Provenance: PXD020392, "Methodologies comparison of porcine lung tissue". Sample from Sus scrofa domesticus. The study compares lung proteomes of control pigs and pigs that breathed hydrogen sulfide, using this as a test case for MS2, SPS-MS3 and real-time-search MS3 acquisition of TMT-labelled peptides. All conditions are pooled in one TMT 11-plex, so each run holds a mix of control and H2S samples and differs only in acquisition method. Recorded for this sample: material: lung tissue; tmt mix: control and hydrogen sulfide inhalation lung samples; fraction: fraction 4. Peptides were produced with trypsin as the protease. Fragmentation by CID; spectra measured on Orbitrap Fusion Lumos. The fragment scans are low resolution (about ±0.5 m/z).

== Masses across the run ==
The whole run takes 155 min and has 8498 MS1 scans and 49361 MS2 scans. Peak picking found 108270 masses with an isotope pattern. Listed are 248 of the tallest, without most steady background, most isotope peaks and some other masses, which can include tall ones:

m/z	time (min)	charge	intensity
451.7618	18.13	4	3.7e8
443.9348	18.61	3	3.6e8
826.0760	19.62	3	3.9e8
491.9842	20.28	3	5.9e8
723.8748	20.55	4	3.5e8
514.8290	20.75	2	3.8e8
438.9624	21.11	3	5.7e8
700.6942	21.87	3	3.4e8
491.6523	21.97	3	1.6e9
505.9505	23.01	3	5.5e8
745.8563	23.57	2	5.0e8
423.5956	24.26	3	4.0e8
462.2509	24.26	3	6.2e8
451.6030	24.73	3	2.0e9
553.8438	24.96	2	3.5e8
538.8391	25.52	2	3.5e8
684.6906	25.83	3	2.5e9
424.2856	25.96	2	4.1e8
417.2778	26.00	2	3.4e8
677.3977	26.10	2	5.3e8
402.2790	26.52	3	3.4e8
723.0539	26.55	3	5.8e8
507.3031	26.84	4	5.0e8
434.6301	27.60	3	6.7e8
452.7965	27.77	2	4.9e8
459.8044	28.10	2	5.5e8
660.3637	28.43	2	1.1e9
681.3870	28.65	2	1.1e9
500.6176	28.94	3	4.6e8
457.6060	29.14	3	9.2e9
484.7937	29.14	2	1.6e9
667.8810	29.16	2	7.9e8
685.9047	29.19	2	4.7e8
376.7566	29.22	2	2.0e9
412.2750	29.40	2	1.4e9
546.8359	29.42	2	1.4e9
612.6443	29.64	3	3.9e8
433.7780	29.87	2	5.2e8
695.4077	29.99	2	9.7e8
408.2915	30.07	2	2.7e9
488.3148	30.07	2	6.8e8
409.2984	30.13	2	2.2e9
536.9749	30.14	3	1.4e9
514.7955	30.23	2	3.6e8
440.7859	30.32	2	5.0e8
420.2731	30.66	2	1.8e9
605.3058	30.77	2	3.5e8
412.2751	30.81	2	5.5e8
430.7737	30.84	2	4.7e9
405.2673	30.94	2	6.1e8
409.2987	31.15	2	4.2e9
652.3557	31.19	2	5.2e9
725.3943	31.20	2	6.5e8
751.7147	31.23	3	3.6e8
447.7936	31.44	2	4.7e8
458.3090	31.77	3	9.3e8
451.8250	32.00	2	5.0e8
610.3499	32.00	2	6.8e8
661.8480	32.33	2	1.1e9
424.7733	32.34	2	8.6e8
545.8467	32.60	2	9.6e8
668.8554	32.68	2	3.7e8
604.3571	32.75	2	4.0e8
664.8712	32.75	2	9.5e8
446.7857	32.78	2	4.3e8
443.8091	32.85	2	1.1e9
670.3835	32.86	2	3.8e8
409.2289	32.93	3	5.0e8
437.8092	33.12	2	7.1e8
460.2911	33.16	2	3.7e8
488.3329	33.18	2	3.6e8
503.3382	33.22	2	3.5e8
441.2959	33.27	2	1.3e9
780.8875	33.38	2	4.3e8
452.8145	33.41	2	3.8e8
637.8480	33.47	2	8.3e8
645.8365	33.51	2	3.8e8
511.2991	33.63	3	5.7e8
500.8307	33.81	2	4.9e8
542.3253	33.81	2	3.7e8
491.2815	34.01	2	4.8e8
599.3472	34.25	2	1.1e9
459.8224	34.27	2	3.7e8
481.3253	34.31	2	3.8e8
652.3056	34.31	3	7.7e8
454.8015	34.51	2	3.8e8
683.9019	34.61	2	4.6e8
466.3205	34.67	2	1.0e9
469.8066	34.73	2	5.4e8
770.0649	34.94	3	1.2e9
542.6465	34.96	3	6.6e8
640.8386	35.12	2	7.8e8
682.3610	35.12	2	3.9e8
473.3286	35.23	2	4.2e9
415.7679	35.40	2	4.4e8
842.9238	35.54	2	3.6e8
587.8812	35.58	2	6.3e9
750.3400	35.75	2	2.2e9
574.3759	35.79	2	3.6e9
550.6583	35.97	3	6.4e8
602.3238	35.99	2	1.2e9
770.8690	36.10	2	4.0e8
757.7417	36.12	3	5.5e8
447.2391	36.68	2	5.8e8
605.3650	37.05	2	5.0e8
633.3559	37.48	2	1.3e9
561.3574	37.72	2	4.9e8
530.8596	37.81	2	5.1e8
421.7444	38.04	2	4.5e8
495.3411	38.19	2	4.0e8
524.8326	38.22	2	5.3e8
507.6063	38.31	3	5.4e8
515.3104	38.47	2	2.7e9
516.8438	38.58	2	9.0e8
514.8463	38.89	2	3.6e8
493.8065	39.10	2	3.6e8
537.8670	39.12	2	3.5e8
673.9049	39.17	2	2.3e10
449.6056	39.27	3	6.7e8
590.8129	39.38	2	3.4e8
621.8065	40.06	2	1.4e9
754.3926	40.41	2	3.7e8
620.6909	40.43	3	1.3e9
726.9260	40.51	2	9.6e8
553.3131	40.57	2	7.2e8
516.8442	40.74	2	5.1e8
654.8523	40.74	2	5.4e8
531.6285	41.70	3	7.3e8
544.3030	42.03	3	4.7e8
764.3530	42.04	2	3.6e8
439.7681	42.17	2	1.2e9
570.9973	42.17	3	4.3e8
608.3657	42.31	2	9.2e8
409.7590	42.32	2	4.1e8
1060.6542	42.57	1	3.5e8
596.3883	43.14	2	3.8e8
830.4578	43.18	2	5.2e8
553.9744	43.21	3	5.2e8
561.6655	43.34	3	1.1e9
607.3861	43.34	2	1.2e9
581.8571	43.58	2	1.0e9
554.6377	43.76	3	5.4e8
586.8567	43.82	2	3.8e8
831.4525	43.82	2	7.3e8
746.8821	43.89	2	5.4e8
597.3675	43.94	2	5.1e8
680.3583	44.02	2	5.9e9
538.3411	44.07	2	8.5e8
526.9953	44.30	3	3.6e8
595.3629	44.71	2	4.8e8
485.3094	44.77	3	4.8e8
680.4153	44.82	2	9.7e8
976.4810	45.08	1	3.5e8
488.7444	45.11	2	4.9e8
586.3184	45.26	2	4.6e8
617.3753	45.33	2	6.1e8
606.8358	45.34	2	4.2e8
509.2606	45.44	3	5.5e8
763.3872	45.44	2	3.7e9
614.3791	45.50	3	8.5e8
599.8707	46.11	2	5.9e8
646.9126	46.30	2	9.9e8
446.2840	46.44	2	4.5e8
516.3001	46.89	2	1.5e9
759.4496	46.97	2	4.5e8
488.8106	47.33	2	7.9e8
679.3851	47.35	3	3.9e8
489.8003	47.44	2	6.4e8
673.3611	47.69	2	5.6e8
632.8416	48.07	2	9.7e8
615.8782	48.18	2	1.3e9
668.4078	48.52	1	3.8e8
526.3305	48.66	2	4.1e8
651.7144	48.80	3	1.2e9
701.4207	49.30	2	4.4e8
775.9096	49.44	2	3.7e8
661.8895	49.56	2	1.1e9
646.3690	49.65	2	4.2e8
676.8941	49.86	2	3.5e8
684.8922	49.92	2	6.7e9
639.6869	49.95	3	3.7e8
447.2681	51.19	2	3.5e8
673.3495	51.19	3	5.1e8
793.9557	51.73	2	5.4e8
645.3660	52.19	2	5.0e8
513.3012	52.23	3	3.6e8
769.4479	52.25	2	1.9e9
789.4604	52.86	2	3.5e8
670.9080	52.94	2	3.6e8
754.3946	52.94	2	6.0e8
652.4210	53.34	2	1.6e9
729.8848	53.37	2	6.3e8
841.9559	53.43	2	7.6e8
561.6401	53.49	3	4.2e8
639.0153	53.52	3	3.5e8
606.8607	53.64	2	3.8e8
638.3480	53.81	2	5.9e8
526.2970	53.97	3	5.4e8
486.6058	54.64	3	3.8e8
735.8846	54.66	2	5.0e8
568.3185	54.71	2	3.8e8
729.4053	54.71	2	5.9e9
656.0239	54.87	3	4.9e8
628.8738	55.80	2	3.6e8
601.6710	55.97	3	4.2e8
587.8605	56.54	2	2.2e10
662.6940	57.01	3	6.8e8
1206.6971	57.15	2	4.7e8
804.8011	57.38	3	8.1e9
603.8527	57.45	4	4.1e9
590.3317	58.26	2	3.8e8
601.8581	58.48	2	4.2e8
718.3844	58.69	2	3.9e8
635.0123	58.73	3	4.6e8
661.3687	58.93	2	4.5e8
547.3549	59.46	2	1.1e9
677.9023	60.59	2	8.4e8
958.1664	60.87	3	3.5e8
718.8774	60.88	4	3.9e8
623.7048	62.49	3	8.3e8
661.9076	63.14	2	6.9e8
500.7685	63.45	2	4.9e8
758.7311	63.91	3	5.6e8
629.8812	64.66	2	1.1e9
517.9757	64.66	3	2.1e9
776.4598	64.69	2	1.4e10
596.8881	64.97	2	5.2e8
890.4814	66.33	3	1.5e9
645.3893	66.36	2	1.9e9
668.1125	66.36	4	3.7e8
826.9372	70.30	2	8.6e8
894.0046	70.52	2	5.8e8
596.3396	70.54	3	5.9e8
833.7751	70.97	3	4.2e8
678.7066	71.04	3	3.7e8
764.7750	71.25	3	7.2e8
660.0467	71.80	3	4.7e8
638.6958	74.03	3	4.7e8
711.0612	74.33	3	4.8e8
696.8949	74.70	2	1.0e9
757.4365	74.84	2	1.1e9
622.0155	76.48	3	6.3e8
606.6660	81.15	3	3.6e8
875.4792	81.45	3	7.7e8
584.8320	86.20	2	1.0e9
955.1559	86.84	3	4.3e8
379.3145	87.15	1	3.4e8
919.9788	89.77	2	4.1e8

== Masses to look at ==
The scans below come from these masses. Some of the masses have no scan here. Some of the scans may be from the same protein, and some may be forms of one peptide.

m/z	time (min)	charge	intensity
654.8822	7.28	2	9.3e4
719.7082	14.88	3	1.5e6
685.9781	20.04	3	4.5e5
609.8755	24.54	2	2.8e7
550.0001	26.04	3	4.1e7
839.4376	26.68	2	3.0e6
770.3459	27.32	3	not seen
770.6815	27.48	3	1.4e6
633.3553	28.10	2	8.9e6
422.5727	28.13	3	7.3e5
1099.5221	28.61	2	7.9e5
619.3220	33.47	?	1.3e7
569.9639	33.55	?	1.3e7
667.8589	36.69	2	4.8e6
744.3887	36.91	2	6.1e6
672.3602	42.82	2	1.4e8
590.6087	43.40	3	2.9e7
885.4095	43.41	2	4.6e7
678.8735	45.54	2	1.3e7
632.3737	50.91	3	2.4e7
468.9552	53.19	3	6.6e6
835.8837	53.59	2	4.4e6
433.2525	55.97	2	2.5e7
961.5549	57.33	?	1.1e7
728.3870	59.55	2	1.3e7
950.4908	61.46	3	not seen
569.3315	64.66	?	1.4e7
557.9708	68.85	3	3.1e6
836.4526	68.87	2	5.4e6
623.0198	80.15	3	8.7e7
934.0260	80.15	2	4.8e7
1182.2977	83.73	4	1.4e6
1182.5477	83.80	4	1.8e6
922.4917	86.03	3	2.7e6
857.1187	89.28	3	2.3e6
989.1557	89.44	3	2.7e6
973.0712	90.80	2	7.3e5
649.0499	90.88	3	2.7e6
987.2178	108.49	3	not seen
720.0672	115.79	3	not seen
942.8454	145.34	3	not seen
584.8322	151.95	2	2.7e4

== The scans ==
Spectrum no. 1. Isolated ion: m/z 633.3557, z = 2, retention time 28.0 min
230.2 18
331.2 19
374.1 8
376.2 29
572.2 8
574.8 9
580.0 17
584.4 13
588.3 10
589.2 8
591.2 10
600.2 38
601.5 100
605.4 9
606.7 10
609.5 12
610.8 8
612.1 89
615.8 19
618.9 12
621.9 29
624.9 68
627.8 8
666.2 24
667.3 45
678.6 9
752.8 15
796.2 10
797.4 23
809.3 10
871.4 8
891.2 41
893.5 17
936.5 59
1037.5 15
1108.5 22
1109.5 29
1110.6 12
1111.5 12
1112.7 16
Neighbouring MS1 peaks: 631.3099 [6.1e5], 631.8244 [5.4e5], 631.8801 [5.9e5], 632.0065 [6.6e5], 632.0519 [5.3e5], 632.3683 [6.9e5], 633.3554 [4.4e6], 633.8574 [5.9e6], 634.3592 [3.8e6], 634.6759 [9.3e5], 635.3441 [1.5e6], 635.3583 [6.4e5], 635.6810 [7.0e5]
Interpreted peaks:
666.2,y6+
374.1,b2+
600.2,b4+
796.2,b6+
893.5,b7+
572.2,a4+
Shortlist:
* [TMT6plex]-GSPEPVPTPR	highly likely, 90%
Source protein: Formin homology 2 domain containing 1 (FHOD1, A0A8W4F971)

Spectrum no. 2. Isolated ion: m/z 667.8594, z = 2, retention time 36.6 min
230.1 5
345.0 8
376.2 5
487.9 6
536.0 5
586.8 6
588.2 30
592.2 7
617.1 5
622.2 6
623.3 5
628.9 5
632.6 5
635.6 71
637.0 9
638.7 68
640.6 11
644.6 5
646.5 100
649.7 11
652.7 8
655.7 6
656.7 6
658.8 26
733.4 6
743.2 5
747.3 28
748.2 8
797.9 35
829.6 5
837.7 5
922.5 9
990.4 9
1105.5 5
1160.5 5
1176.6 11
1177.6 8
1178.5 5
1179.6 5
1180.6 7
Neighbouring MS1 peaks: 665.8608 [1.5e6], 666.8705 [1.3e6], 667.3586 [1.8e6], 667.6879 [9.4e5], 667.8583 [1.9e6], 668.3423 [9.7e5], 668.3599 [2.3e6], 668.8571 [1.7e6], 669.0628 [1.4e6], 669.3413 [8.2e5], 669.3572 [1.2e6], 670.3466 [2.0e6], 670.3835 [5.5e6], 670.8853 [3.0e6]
Interpreted peaks:
747.3,y7+
990.4,y9+
345.0,b1+
588.2,b3+
1160.5,b9+
617.1,y6-NH3+
658.8,p-H2O++
748.2,y7+ iso1
Shortlist:
* [TMT6plex]-DQDLSLSATR	highly likely, 90%
Source protein: Zinc finger FYVE domain-containing protein 16 (ZFYVE16, F1RF24)

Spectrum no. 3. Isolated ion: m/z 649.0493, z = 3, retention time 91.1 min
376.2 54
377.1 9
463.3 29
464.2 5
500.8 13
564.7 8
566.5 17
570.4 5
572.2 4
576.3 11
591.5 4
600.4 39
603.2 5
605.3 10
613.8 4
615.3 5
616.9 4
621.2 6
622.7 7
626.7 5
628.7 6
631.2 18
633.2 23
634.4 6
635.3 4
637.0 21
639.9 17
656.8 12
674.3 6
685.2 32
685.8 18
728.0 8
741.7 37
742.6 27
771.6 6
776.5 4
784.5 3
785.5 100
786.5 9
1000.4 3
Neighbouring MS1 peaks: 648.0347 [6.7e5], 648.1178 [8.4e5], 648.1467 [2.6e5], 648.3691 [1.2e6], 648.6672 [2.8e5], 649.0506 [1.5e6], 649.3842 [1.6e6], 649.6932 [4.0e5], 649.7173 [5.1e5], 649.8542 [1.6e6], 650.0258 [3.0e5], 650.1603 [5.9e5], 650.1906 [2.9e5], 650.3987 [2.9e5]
Interpreted peaks:
376.2,y1+
463.3,y2+
576.3,y3+
633.2,y4+
637.0,y10++
1000.4,b8+
500.8,b8++
564.7,b9++
600.4,b10++
656.8,b11++
685.2,b12++
741.7,b13++
785.5,b14++
615.3,y4-H2O+
776.5,b14-H2O++
377.1,y1+ iso1
464.2,y2+ iso1
634.4,y4+ iso1
Shortlist:
* [TMT6plex]-SGLGEDLVQALGLSK[TMT6plex]	almost certain, 99%
Source protein: Formin homology 2 domain containing 1 (FHOD1, A0A8W4F971)

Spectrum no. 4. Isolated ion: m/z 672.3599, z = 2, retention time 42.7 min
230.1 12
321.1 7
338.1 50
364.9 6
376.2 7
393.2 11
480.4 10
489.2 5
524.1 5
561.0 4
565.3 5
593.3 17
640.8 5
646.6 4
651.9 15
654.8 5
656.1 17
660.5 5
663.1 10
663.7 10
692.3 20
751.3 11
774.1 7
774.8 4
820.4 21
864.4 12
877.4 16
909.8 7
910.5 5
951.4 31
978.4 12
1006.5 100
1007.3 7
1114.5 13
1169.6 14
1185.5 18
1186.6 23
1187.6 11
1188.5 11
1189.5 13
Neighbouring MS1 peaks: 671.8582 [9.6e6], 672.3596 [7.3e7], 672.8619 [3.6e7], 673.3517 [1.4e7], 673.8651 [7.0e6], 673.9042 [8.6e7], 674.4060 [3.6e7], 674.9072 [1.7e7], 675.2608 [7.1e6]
Interpreted peaks:
338.1,y2+
524.1,y4+
751.3,y6+
376.2,y6++
864.4,y7+
951.4,y8+
393.2,b1+
480.4,b2+
593.3,b3+
692.3,b4+
820.4,b5+
877.4,b6+
1006.5,b7+
1169.6,b8+
321.1,y2-NH3+
565.3,a3+
978.4,a7+
663.1,p-H2O++
1007.3,b7+ iso1
Shortlist:
* [TMT6plex]-YSIVQGEYR	almost certain, 99%
Source protein: Cadherin-5 (CDH5, O02840)

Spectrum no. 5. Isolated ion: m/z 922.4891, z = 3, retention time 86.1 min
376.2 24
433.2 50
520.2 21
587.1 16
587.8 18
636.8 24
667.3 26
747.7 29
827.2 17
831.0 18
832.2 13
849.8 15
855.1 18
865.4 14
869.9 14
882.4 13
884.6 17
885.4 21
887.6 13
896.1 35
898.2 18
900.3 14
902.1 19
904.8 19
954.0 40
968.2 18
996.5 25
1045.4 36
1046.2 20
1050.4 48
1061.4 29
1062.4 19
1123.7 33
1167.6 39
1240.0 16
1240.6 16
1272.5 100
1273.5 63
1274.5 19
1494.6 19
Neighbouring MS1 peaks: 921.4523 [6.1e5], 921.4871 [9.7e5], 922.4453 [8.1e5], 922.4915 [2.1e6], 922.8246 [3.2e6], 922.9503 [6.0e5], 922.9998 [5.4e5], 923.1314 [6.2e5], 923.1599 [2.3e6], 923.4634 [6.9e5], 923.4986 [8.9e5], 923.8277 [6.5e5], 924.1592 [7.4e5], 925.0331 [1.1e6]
Interpreted peaks:
376.2,y1+
433.2,y2+
520.2,y3+
667.3,y4+
747.7,y11++
996.5,y16++
1272.5,b11+
636.8,b11++
1050.4,b18++
1123.7,b19++
1167.6,b20++
885.4,b7-NH3+
1273.5,b11+ iso1
Shortlist:
* [TMT6plex]-VPM[Oxidation]GSGQEAAVPVTWTEIFSGK[TMT6plex]	highly likely, 90%
Source protein: Tyrosine-protein phosphatase non-receptor type 23 (PTPN23, A0A0B8S024)

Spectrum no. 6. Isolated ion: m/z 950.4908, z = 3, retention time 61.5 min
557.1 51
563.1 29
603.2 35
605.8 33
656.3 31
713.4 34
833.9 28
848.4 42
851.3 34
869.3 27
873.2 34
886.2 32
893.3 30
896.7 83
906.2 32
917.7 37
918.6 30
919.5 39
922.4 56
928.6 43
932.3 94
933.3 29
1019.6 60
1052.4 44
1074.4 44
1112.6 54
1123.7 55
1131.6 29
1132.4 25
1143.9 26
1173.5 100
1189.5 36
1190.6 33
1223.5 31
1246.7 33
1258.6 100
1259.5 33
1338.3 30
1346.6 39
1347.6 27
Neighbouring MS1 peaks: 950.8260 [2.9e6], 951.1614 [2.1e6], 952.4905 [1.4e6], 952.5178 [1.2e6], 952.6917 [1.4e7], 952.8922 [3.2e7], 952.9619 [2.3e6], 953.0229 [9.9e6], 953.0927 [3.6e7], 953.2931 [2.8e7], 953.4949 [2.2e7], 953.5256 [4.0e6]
Interpreted peaks:
603.2,y5+
896.7,y8+
1112.6,y10+
1346.6,y12+
1143.9,y21++
563.1,b3+
1131.6,b9+
1246.7,b10+
833.9,b13++
869.3,b14++
1074.4,b18++
1173.5,b20++
1223.5,b21++
1338.3,b23++
1132.4,b9+ iso1
1347.6,y12+ iso1
Shortlist:
* [TMT6plex]-VYAPASSLLDQQ[Deamidated]YASEGHVVVTER	about even, 45%
* [TMT6plex]-VYAPASSLLDQ[Deamidated]QYASEGHVVVTER	less likely, 35%
Source protein: Cadherin domain-containing protein (A0A8D0QMC6), if the peptide is right

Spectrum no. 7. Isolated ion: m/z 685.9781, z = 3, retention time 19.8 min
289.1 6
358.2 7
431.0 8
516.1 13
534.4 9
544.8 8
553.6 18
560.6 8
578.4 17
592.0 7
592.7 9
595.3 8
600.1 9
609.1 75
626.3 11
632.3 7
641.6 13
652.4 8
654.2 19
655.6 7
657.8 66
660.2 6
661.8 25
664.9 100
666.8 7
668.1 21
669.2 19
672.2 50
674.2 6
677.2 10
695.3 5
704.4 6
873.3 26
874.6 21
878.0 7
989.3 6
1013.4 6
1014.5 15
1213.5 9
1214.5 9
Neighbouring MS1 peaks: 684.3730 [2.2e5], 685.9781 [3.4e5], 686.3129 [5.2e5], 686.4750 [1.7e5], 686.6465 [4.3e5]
Interpreted peaks:
560.6,y4+
873.3,y7+
534.4,y9++
592.0,y10++
641.6,y11++
874.6,b6+
989.3,b7+
592.7,b9++
Shortlist:
* [TMT6plex]-AM[Oxidation]PDDVDGHPDTQEQR	more likely than not, 80%
* [TMT6plex]-AMP[Oxidation]DDVDGHPDTQEQR	less likely, 20%
Source protein: Formin homology 2 domain containing 1 (FHOD1, A0A8W4F971)

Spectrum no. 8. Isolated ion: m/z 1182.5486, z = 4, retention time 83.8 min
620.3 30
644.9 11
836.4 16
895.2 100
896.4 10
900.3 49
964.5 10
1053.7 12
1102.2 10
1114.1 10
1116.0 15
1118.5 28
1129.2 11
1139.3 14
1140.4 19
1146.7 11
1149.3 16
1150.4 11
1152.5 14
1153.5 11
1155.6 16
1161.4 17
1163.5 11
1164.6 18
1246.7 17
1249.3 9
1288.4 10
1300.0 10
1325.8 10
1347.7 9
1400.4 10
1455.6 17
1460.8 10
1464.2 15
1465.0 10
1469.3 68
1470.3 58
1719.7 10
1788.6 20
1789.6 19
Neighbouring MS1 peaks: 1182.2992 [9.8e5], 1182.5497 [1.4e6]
Interpreted peaks:
620.3,y3+
836.4,y5+
964.5,y6+
1288.4,y9+
644.9,y9++
900.3,y14++
1118.5,y17++
1469.3,y23++
1788.6,b12+
895.2,b12++
1464.2,b21++
1719.7,b26++
1163.5,b17-H2O++
1789.6,b12+ iso1
Shortlist:
* [TMT6plex]-M[Oxidation]AYQEYQNSQNWPENTNFC[Carbamidomethyl]FEPEQGVNPIQTDPFK[TMT6plex] picked at isotope +2	about even, 50%
Source protein: Microtubule-associated protein (A0A480TI18), if the peptide is right

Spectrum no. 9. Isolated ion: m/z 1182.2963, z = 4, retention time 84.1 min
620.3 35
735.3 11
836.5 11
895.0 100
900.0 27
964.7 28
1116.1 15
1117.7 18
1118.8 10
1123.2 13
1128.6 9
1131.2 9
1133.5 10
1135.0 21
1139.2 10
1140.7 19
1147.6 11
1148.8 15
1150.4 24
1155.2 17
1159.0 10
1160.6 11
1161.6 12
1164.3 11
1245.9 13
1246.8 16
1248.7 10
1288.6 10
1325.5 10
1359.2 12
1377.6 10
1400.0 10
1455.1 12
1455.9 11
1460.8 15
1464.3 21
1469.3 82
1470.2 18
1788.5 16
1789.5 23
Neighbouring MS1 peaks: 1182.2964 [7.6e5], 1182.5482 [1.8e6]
Interpreted peaks:
620.3,y3+
735.3,y4+
836.5,y5+
1288.6,y9+
900.0,y14++
1248.7,y19++
1469.3,y23++
895.0,b12++
1245.9,b18++
1400.0,b20++
1464.3,b21++
1455.1,b21-H2O++
964.7,y15++ or y6+
Shortlist:
* [TMT6plex]-M[Oxidation]AYQEYQNSQNWPENTNFC[Carbamidomethyl]FEPEQGVNPIQTDPFK[TMT6plex] picked at isotope +1	about even, 60%
* [TMT6plex]-M[Oxidation]AYQEYQN[Deamidated]SQNWPENTNFC[Carbamidomethyl]FEPEQGVNPIQTDPFK[TMT6plex]	less likely, 5%
Source protein: Microtubule-associated protein (A0A480TI18), if the peptide is right

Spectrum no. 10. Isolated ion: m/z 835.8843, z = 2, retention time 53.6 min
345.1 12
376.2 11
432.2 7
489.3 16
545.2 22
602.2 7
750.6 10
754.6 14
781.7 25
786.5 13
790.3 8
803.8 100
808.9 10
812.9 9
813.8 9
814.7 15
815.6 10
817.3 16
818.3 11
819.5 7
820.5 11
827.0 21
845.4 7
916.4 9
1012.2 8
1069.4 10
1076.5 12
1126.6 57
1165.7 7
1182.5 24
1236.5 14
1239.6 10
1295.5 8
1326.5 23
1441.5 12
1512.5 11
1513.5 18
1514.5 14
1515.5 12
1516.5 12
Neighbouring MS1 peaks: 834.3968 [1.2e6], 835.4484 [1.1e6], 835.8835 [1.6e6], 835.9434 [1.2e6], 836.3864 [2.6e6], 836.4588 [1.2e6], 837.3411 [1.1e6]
Interpreted peaks:
1012.2,y7+
1069.4,y8+
1126.6,y9+
1239.6,y10+
1326.5,y11+
345.1,b1+
432.2,b2+
545.2,b3+
602.2,b4+
845.4,b6+
916.4,b7+
1076.5,b8+
1236.5,b9+
827.0,p-H2O++
Shortlist:
* [TMT6plex]-DSLGGWAC[Carbamidomethyl]C[Carbamidomethyl]PYR	almost certain, 99%
Source protein: Granulin (A0A8D1EKT2)

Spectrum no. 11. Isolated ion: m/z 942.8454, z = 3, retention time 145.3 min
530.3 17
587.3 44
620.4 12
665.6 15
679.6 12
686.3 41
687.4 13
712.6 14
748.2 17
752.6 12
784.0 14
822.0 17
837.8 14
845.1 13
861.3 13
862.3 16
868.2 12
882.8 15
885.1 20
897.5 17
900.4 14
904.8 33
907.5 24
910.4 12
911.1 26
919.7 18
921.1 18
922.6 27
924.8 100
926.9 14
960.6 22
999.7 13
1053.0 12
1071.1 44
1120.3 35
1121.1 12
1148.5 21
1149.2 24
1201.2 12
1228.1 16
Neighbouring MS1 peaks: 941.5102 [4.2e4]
Interpreted peaks:
530.3,y3+
587.3,y4+
686.3,y5+
679.6,y12++
1053.0,y19++
1120.3,b21++
1148.5,b22++
687.4,y5+ iso1
Shortlist:
* [TMT6plex]-SGGFSGNLEGEGFVLGGVFVVGPGK[TMT6plex] picked at isotope +1	highly likely, 85%
Source protein: Peroxiredoxin-like 2A (PRXL2A, A0A4X1SGY1)

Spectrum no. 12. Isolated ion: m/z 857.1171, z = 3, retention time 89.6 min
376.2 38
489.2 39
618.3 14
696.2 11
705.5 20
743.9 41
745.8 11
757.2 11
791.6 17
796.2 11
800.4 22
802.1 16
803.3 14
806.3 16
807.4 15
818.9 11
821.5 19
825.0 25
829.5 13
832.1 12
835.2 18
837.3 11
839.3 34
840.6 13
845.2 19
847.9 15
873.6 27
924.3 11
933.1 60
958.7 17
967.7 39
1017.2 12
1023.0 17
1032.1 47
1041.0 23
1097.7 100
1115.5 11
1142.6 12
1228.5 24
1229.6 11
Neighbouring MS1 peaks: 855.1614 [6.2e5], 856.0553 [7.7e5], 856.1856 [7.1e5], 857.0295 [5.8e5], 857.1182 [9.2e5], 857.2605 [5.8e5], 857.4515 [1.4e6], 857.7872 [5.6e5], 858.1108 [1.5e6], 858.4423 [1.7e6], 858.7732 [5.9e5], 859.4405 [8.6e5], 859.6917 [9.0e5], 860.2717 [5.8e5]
Interpreted peaks:
376.2,y1+
489.2,y2+
618.3,y3+
806.3,y5+
1115.5,b7+
1228.5,b8+
696.2,b9++
745.8,b10++
933.1,b14++
1097.7,b17++
967.7,b15-H2O++
1032.1,b16-H2O++
1229.6,b8+ iso1
Shortlist:
* [TMT6plex]-LEDIDNWIYVDSATSEIK[TMT6plex]	highly likely, 90%
Source protein: Cadherin domain-containing protein (A0A8D0QMC6)

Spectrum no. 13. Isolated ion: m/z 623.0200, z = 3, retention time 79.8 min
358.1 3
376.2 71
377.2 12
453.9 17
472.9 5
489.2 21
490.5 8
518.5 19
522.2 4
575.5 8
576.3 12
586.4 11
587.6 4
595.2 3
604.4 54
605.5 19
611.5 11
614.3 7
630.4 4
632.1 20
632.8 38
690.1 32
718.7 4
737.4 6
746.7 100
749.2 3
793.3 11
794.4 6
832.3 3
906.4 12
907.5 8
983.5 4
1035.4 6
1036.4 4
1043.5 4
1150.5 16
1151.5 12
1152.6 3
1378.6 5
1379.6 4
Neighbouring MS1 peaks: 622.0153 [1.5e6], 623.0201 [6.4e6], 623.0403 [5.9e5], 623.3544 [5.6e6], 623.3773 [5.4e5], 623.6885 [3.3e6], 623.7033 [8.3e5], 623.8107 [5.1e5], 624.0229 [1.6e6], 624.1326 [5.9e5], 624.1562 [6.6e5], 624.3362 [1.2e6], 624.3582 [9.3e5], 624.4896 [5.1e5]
Interpreted peaks:
376.2,y1+
489.2,y2+
604.4,y3+
832.3,y5+
630.4,b4+
793.3,b5+
906.4,b6+
453.9,b6++
1035.4,b7+
518.5,b7++
1150.5,b8+
575.5,b8++
632.8,b9++
1378.6,b10+
690.1,b10++
746.7,b11++
358.1,y1-H2O+
586.4,y3-H2O+
737.4,b11-H2O++
377.2,y1+ iso1
605.5,y3+ iso1
794.4,b5+ iso1
907.5,b6+ iso1
1036.4,b7+ iso1
1151.5,b8+ iso1
1379.6,b10+ iso1
Shortlist:
* [TMT6plex]-ATLDYLEDIDLK[TMT6plex]	almost certain, 99%
Source protein: Peroxiredoxin-like 2A (PRXL2A, A0A4X1SGY1)

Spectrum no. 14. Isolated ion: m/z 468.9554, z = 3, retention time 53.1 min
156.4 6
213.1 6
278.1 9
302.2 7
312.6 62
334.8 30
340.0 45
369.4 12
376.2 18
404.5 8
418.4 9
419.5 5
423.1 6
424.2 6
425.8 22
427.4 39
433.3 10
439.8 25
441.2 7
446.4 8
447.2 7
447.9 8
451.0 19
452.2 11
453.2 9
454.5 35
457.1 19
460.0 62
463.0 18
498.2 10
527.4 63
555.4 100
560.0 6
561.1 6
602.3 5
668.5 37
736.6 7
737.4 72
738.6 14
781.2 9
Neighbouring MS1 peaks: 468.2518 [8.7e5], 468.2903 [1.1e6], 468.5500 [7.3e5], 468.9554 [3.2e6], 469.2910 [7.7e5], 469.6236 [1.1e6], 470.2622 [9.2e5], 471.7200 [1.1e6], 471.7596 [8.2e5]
Interpreted peaks:
427.4,y3+
498.2,y4+
555.4,y5+
278.1,y5++
668.5,y6+
334.8,y6++
439.8,y8++
527.4,b3+
737.4,b5+
369.4,b5++
425.8,b6++
454.5,b7++
738.6,b5+ iso1
Shortlist:
* [TMT6plex]-VVVPLLGADHR	almost certain, 99%
Source protein: Cadherin domain-containing protein (A0A8D0QMC6)

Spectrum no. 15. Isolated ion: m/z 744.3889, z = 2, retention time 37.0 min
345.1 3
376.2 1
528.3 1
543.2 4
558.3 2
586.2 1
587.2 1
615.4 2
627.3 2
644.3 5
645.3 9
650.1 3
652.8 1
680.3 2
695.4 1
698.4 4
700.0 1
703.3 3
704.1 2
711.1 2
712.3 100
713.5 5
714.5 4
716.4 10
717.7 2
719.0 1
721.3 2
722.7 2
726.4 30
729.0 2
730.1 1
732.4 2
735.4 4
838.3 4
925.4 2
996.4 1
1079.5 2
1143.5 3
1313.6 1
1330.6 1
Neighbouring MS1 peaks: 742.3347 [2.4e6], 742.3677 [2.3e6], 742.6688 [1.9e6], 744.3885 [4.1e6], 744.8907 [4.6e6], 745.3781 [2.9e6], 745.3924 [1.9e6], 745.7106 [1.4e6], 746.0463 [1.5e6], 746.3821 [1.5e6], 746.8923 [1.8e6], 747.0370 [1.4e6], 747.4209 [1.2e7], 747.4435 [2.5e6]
Interpreted peaks:
644.3,y6+
838.3,y8+
650.1,b4+
1313.6,b11+
627.3,y6-NH3+
735.4,p-H2O++
Shortlist:
* [TMT6plex]-DM[Oxidation]ASPPGIEVAR	highly likely, 90%
Source protein: Microtubule-associated protein (A0A480TI18)

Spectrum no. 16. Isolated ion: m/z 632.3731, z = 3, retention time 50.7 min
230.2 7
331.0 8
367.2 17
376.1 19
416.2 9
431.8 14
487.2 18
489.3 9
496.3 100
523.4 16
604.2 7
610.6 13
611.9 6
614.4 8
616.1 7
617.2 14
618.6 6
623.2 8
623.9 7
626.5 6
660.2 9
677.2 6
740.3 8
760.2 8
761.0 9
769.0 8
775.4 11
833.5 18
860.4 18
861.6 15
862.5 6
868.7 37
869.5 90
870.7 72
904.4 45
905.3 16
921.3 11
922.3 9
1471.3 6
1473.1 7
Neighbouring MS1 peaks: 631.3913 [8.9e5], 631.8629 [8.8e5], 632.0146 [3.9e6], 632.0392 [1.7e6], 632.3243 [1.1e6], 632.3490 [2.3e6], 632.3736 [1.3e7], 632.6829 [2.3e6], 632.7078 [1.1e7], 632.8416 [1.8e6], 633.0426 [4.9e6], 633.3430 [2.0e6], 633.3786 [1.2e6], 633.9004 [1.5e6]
Interpreted peaks:
376.1,y1+
367.2,y2++
431.8,y3++
496.3,y4++
610.6,y6++
740.3,y8++
416.2,b2+
904.4,b6+
760.2,b9++
626.5,p-H2O+++
905.3,b6+ iso1
Shortlist:
* [TMT6plex]-GEIFLDEEK[TMT6plex]K[TMT6plex]	almost certain, 99%
Source protein: Peroxiredoxin-like 2A (PRXL2A, A0A4X1SGY1)

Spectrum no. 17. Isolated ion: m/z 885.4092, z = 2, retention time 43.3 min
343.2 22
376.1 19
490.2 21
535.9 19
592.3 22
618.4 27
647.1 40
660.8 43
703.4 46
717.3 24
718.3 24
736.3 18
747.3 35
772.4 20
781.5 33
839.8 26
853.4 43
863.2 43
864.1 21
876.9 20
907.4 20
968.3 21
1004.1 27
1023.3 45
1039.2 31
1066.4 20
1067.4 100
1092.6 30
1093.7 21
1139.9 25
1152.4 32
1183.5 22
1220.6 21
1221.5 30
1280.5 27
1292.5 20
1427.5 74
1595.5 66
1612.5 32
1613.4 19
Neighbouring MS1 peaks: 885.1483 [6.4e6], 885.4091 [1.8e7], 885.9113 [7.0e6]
Interpreted peaks:
703.4,y6+
863.2,y7+
1023.3,y8+
1152.4,y9+
1280.5,y10+
1427.5,y11+
343.2,b1+
490.2,b2+
618.4,b3+
747.3,b4+
907.4,b5+
1067.4,b6+
1292.5,b8+
1595.5,b11+
864.1,y7+ iso1
Shortlist:
* [TMT6plex]-LFQEC[Carbamidomethyl]C[Carbamidomethyl]PQSTDR	almost certain, 99%
Source protein: Heterogeneous nuclear ribonucleoprotein K (HNRNPK, A0A8D0RY22)

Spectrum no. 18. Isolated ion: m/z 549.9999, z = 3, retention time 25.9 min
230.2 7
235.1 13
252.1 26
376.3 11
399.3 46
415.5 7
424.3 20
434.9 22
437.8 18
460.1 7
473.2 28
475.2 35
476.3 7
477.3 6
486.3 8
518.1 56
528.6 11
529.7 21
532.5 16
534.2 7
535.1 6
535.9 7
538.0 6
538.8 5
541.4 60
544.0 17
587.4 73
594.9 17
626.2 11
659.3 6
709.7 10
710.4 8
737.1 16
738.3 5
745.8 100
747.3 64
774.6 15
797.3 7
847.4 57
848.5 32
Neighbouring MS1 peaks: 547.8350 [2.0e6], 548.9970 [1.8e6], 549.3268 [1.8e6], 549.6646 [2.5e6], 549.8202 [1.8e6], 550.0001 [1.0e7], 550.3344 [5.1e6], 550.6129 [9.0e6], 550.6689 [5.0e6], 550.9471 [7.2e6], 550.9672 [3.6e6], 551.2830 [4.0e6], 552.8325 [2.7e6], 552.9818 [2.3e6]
Interpreted peaks:
376.3,y1+
475.2,y2+
774.6,y5+
594.9,y7++
437.8,b4++
486.3,b5++
529.7,b6++
587.4,b7++
476.3,y2+ iso1
Shortlist:
* [TMT6plex]-TEGK[TMT6plex]PSDVK[TMT6plex]	almost certain, 99%
Source protein: Microtubule-associated protein (A0A480TI18)

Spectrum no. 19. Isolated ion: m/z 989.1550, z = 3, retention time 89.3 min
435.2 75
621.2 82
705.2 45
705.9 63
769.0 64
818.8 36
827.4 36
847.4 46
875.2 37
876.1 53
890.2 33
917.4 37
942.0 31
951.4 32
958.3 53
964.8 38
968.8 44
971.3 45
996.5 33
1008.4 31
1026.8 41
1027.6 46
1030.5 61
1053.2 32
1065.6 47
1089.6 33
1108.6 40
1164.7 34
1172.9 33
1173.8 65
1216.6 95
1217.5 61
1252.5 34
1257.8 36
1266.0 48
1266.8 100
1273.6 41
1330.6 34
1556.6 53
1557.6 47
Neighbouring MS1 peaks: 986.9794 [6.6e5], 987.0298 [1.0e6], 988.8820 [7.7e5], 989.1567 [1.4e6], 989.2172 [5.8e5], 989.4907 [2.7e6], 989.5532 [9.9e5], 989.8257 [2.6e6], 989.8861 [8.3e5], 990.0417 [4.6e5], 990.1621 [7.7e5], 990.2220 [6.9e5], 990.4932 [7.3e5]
Interpreted peaks:
435.2,y3+
621.2,y4+
875.2,y15++
968.8,y16++
1089.6,y18++
917.4,b7+
1030.5,b8+
1216.6,b9+
1273.6,b10+
1330.6,b11+
827.4,b14++
1026.8,b18++
1108.6,b19++
1172.9,b20++
1266.0,b21++
1217.5,b9+ iso1
Shortlist:
* [TMT6plex]-TGESALELWGGPEPGTQLYEWPYR	highly likely, 90%
Source protein: Docking protein 2 (DOK2, A0A8D0JZB7)

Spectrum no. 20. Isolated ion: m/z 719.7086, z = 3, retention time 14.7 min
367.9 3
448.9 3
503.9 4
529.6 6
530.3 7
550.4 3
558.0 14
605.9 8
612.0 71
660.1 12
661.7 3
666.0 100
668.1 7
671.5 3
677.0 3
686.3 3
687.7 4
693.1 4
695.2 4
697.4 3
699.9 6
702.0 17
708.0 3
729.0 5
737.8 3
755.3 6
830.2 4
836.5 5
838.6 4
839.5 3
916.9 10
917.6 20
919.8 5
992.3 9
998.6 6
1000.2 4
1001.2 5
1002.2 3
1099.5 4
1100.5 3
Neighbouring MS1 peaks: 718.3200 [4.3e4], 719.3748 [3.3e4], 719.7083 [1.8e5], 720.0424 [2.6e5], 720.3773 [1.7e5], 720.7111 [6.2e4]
Interpreted peaks: no ion series assigned
Shortlist: not identified

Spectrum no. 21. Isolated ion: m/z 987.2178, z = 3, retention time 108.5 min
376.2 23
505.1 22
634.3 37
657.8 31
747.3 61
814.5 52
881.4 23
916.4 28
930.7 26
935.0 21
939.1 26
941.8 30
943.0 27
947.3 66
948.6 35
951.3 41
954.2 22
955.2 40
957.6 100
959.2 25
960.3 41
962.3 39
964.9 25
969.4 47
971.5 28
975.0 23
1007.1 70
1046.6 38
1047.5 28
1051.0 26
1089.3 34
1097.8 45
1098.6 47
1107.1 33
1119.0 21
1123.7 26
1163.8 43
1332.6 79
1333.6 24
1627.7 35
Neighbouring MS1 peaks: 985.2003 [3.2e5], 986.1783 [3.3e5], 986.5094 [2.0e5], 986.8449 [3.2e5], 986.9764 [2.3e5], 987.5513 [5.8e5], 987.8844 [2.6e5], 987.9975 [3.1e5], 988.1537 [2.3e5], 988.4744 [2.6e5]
Interpreted peaks:
376.2,y1+
505.1,y2+
634.3,y3+
747.3,y4+
947.3,y6+
1046.6,y7+
1627.7,y12+
814.5,y12++
960.3,b8+
1332.6,b12+
957.6,b17++
1007.1,b18++
1107.1,b20++
1163.8,b21++
657.8,b12-H2O++
948.6,b17-H2O++
1051.0,y17++ or b19++
1047.5,y7+ iso1
1333.6,b12+ iso1
Shortlist:
* [TMT6plex]-AVN[Deamidated]SVASTTGTLPWANLVSILEEK[TMT6plex]	more likely than not, 70%
Source protein: Formin homology 2 domain containing 1 (FHOD1, A0A8W4F971), if the peptide is right

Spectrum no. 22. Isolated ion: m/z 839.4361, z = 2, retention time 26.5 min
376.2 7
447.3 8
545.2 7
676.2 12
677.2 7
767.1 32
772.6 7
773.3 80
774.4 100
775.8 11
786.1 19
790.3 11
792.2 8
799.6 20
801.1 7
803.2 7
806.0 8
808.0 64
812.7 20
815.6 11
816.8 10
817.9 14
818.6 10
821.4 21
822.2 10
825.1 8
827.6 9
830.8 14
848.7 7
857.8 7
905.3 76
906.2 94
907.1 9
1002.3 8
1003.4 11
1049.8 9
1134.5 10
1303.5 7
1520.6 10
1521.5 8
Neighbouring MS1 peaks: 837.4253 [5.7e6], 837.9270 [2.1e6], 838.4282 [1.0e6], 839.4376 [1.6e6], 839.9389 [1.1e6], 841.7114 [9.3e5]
Interpreted peaks:
376.2,y1+
447.3,y2+
773.3,y6+
790.3,b6+
905.3,b7+
1002.3,b8+
676.2,b4+ or y5+
Shortlist:
* [TMT6plex]-TSEEGGDPASAAK[TMT6plex]	almost certain, 99%
Source protein: L antigen family member 3 (LAGE3, A0A287AKR8)

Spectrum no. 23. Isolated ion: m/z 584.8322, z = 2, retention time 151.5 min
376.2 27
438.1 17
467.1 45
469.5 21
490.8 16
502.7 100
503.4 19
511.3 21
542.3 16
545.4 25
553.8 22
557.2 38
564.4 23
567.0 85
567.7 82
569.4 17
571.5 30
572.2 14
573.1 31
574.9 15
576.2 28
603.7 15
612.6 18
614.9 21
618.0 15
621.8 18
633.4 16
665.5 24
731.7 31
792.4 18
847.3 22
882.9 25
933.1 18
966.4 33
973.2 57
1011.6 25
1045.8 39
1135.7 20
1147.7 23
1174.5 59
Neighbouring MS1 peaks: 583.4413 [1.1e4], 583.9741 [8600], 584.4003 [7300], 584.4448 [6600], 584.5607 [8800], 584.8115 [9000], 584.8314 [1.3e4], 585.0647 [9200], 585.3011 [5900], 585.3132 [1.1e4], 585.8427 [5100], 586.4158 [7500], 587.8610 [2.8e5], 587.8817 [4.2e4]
Interpreted peaks: no ion series assigned
Shortlist: unknown

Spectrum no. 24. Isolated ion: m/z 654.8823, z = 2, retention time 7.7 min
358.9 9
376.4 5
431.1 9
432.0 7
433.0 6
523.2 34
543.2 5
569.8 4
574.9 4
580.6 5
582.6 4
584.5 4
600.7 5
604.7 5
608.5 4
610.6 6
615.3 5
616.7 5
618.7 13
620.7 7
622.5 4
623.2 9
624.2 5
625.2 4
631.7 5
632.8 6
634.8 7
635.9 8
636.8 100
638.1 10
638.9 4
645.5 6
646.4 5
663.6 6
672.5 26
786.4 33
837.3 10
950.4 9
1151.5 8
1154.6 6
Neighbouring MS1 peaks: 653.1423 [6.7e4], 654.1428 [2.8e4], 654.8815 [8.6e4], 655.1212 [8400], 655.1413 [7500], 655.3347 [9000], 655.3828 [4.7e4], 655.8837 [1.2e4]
Interpreted peaks: no ion series assigned
Shortlist: no peptide assigned

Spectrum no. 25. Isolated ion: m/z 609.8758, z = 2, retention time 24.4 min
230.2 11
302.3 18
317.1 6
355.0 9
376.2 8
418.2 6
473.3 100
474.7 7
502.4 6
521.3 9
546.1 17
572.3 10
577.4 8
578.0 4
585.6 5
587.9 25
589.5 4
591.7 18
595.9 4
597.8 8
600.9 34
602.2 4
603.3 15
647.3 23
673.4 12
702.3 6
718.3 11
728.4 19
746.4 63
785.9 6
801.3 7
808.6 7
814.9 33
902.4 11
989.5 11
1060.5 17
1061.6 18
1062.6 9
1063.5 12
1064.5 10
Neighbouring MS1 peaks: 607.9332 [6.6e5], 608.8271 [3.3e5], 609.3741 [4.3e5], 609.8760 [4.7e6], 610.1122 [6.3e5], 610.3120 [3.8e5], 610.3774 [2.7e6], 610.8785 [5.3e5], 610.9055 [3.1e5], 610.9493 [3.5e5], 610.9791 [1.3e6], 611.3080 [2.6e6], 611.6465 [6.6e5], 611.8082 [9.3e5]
Interpreted peaks:
376.2,y1+
473.3,y2+
572.3,y3+
673.4,y4+
801.3,y5+
902.4,y6+
317.1,b1+
418.2,b2+
546.1,b3+
647.3,b4+
746.4,b5+
728.4,b5-H2O+
718.3,a5+
600.9,p-H2O++
Shortlist:
* [TMT6plex]-STQTVPK[TMT6plex]	almost certain, 99%
Source protein: Microtubule-associated protein (A0A480TI18)

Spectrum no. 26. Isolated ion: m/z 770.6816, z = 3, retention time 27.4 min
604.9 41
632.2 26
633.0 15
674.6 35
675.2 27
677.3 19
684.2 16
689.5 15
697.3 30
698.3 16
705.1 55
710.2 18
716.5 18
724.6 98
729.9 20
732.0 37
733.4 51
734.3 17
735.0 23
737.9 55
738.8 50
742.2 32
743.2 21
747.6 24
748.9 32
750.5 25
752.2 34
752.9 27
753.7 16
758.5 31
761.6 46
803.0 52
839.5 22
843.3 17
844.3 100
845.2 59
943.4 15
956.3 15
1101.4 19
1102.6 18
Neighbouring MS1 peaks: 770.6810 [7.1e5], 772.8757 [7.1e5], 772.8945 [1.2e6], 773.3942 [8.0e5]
Interpreted peaks:
632.2,y6+
844.3,y8+
943.4,y9+
1101.4,y11+
803.0,y16++
705.1,b4+
956.3,b7+
604.9,b9++
733.4,b12++
839.5,b14++
677.3,y13++ or a4+
845.2,y8+ iso1
Shortlist:
* [TMT6plex]-EDC[Carbamidomethyl]APPGHDGTVPDAAGEER picked at isotope +1	highly likely, 90%
Source protein: Active breakpoint cluster region-related protein (ABR, A0A8D0T638)

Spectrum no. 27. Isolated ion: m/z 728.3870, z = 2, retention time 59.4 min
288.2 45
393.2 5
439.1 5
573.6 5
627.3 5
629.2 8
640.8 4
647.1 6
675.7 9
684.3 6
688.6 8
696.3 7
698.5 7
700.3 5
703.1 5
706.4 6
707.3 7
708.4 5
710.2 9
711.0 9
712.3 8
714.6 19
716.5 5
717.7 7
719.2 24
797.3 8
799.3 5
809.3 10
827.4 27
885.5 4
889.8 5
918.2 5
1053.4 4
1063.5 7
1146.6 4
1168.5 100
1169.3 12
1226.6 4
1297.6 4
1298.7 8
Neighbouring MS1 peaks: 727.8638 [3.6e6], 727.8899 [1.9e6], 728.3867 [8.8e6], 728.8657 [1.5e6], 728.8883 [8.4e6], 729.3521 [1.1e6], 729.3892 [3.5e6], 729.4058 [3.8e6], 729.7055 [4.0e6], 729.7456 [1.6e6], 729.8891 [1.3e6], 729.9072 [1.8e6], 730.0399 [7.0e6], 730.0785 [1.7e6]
Interpreted peaks:
288.2,y2+
629.2,y5+
1063.5,y9+
393.2,b1+
827.4,b5+
1053.4,b7+
1168.5,b8+
797.3,y7-H2O+
809.3,b5-H2O+
700.3,a4+
719.2,p-H2O++
1169.3,b8+ iso1
Shortlist:
* [TMT6plex]-YTFSVPEDIR	highly likely, 90%
Source protein: Cadherin-5 (CDH5, O02840)

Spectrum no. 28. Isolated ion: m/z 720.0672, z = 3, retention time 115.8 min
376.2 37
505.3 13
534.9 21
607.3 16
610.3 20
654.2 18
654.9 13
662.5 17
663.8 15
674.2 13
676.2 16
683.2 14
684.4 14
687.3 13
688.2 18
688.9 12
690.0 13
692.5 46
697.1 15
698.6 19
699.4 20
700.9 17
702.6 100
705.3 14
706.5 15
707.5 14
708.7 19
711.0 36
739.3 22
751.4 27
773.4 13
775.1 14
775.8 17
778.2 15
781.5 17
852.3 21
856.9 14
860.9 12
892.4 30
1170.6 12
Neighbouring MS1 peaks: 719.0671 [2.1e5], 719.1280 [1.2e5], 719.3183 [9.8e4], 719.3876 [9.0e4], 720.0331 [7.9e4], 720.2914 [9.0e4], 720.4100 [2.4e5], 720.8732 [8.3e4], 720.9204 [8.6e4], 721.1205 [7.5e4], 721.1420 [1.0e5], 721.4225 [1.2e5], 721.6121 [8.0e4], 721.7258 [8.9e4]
Interpreted peaks: no ion series assigned
Shortlist: no confident match

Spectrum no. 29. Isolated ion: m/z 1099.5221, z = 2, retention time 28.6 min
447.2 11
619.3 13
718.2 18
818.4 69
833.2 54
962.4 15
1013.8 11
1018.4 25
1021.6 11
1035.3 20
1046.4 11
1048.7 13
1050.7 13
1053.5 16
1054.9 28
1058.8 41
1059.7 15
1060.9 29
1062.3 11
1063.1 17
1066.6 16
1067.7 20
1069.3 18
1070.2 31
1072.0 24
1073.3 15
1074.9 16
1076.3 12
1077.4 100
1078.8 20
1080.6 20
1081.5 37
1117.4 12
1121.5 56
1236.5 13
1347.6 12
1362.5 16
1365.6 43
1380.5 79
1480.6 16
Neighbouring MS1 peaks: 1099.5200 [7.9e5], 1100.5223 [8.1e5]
Interpreted peaks:
447.2,y2+
619.3,y4+
818.4,y6+
1121.5,y9+
1236.5,y10+
1365.6,y11+
1480.6,y12+
718.2,b4+
833.2,b5+
962.4,b6+
1077.4,b7+
1380.5,b10+
1347.6,y11-H2O+
1362.5,b10-H2O+
Shortlist:
* [TMT6plex]-TEEEDEDSTDAQTAAK[TMT6plex]	highly likely, 90%
Source protein: Regulator of G protein signaling 10 (RGS10, A0A8D0LEN3)

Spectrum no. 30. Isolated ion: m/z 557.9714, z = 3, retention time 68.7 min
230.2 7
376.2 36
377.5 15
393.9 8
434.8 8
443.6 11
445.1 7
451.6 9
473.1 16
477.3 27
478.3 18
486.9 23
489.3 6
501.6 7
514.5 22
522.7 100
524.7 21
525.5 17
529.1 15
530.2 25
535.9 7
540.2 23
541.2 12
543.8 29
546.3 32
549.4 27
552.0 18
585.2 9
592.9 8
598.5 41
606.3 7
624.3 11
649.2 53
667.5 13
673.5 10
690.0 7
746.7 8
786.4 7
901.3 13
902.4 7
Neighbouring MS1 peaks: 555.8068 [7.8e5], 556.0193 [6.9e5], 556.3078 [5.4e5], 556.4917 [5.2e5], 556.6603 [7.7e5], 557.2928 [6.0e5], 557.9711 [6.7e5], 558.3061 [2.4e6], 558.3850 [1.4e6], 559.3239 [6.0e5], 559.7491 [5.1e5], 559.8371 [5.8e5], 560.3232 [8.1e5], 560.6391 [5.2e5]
Interpreted peaks:
376.2,y1+
477.3,y2+
624.3,y3+
443.6,y5++
535.9,y7++
473.1,b2+
786.4,b5+
393.9,b5++
901.3,b6+
451.6,b6++
524.7,b7++
598.5,b8++
649.2,b9++
606.3,y3-H2O+
434.8,y5-H2O++
585.2,b3-NH3+
552.0,p-H2O+++
902.4,b6+ iso1
Shortlist:
* [TMT6plex]-ENEAIDFFTK[TMT6plex]	almost certain, 99%
Source protein: Granulin (A0A8D1EKT2)

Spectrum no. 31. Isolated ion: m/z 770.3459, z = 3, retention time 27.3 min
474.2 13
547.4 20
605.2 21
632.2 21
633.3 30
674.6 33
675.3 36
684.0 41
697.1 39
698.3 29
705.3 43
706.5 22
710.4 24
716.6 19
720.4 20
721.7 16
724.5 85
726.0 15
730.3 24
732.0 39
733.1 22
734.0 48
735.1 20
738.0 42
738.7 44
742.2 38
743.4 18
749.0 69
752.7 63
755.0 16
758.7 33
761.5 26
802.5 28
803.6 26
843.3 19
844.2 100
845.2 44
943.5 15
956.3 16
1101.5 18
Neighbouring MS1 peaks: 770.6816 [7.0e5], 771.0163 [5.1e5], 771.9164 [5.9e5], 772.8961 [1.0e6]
Interpreted peaks:
632.2,y6+
844.2,y8+
943.5,y9+
1101.5,y11+
474.2,b2+
705.3,b4+
802.5,b5+
956.3,b7+
547.4,b8++
633.3,b10++
684.0,b11++
730.3,y7-NH3+
724.5,b12-H2O++
706.5,b4+ iso1
845.2,y8+ iso1
Shortlist:
* [TMT6plex]-EDC[Carbamidomethyl]APPGHDGTVPDAAGEER	almost certain, 99%
Source protein: Active breakpoint cluster region-related protein (ABR, A0A8D0T638)

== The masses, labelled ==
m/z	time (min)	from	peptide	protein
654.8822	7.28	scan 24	unassigned	-
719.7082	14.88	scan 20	unassigned	-
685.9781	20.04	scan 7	[TMT6plex]-AM[Oxidation]PDDVDGHPDTQEQR (site uncertain)	FHOD1
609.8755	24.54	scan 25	[TMT6plex]-STQTVPK[TMT6plex]	Microtubule-associated protein (A0A480TI18)
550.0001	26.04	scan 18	[TMT6plex]-TEGK[TMT6plex]PSDVK[TMT6plex]	Microtubule-associated protein (A0A480TI18)
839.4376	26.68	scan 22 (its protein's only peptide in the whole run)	[TMT6plex]-TSEEGGDPASAAK[TMT6plex]	LAGE3 (rests on one peptide)
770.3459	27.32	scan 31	[TMT6plex]-EDC[Carbamidomethyl]APPGHDGTVPDAAGEER	ABR
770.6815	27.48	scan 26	[TMT6plex]-EDC[Carbamidomethyl]APPGHDGTVPDAAGEER picked at isotope +1	ABR
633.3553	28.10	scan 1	[TMT6plex]-GSPEPVPTPR	FHOD1
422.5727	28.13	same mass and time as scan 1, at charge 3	[TMT6plex]-GSPEPVPTPR	FHOD1
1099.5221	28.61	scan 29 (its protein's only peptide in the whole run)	[TMT6plex]-TEEEDEDSTDAQTAAK[TMT6plex]	RGS10 (rests on one peptide)
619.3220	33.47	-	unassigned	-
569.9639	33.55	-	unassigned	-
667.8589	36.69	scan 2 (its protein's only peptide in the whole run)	[TMT6plex]-DQDLSLSATR	ZFYVE16 (rests on one peptide)
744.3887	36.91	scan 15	[TMT6plex]-DM[Oxidation]ASPPGIEVAR	Microtubule-associated protein (A0A480TI18)
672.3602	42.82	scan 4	[TMT6plex]-YSIVQGEYR	CDH5
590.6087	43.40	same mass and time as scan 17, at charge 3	[TMT6plex]-LFQEC[Carbamidomethyl]C[Carbamidomethyl]PQSTDR	HNRNPK
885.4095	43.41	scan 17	[TMT6plex]-LFQEC[Carbamidomethyl]C[Carbamidomethyl]PQSTDR	HNRNPK
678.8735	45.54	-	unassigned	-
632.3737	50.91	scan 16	[TMT6plex]-GEIFLDEEK[TMT6plex]K[TMT6plex]	PRXL2A
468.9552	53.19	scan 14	[TMT6plex]-VVVPLLGADHR	Cadherin domain-containing protein (A0A8D0QMC6)
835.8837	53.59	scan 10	[TMT6plex]-DSLGGWAC[Carbamidomethyl]C[Carbamidomethyl]PYR	Granulin (A0A8D1EKT2)
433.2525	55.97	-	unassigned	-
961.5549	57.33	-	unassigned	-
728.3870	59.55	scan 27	[TMT6plex]-YTFSVPEDIR	CDH5
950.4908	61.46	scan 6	[TMT6plex]-VYAPASSLLDQQ[Deamidated]YASEGHVVVTER (only a guess)	Cadherin domain-containing protein (A0A8D0QMC6), if the peptide is right
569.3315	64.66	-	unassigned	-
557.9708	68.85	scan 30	[TMT6plex]-ENEAIDFFTK[TMT6plex]	Granulin (A0A8D1EKT2)
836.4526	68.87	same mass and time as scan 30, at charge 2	[TMT6plex]-ENEAIDFFTK[TMT6plex]	Granulin (A0A8D1EKT2)
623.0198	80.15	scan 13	[TMT6plex]-ATLDYLEDIDLK[TMT6plex]	PRXL2A
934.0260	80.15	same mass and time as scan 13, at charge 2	[TMT6plex]-ATLDYLEDIDLK[TMT6plex]	PRXL2A
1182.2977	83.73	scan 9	[TMT6plex]-M[Oxidation]AYQEYQNSQNWPENTNFC[Carbamidomethyl]FEPEQGVNPIQTDPFK[TMT6plex] picked at isotope +1 (uncertain)	Microtubule-associated protein (A0A480TI18), if the peptide is right
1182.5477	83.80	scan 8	[TMT6plex]-M[Oxidation]AYQEYQNSQNWPENTNFC[Carbamidomethyl]FEPEQGVNPIQTDPFK[TMT6plex] picked at isotope +2 (only a guess)	Microtubule-associated protein (A0A480TI18), if the peptide is right
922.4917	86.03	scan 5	[TMT6plex]-VPM[Oxidation]GSGQEAAVPVTWTEIFSGK[TMT6plex]	PTPN23
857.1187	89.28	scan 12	[TMT6plex]-LEDIDNWIYVDSATSEIK[TMT6plex]	Cadherin domain-containing protein (A0A8D0QMC6)
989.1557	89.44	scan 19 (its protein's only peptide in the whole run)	[TMT6plex]-TGESALELWGGPEPGTQLYEWPYR	DOK2 (rests on one peptide)
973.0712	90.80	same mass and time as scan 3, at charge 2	[TMT6plex]-SGLGEDLVQALGLSK[TMT6plex]	FHOD1
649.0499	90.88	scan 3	[TMT6plex]-SGLGEDLVQALGLSK[TMT6plex]	FHOD1
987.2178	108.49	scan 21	[TMT6plex]-AVN[Deamidated]SVASTTGTLPWANLVSILEEK[TMT6plex] (uncertain)	FHOD1, if the peptide is right
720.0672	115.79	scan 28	unassigned	-
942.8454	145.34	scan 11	[TMT6plex]-SGGFSGNLEGEGFVLGGVFVVGPGK[TMT6plex] picked at isotope +1	PRXL2A
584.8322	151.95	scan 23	unassigned	-

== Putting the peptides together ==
- Scans 1, 3 and 7: 3 peptides of Formin homology 2 domain containing 1 (FHOD1, A0A8W4F971). These scans cover residues 491-516 and 1165-1179 of its 1185 residues. Scan 21 may belong here too.
- Scans 4 and 27: 2 peptides of Cadherin-5 (CDH5, O02840). These scans cover residues 260-269 and 292-300 of its 782 residues.
- Scans 10 and 30: 2 peptides of Granulin (A0A8D1EKT2). These scans cover residues 331-340 and 636-647 of its 728 residues.
- Scans 11, 13 and 16: 3 peptides of Peroxiredoxin-like 2A (PRXL2A, A0A4X1SGY1). These scans cover residues 46-57, 132-141 and 169-193 of its 231 residues.
- Scans 12 and 14: 2 peptides of Cadherin domain-containing protein (A0A8D0QMC6). These scans cover residues 437-454 and 676-686 of its 1127 residues. Scan 6 may belong here too.
- Scans 15, 18 and 25: 3 peptides of Microtubule-associated protein (A0A480TI18). These scans cover residues 466-477, 1888-1894 and 1924-1932 of its 2298 residues. Scans 8 and 9 may belong here too.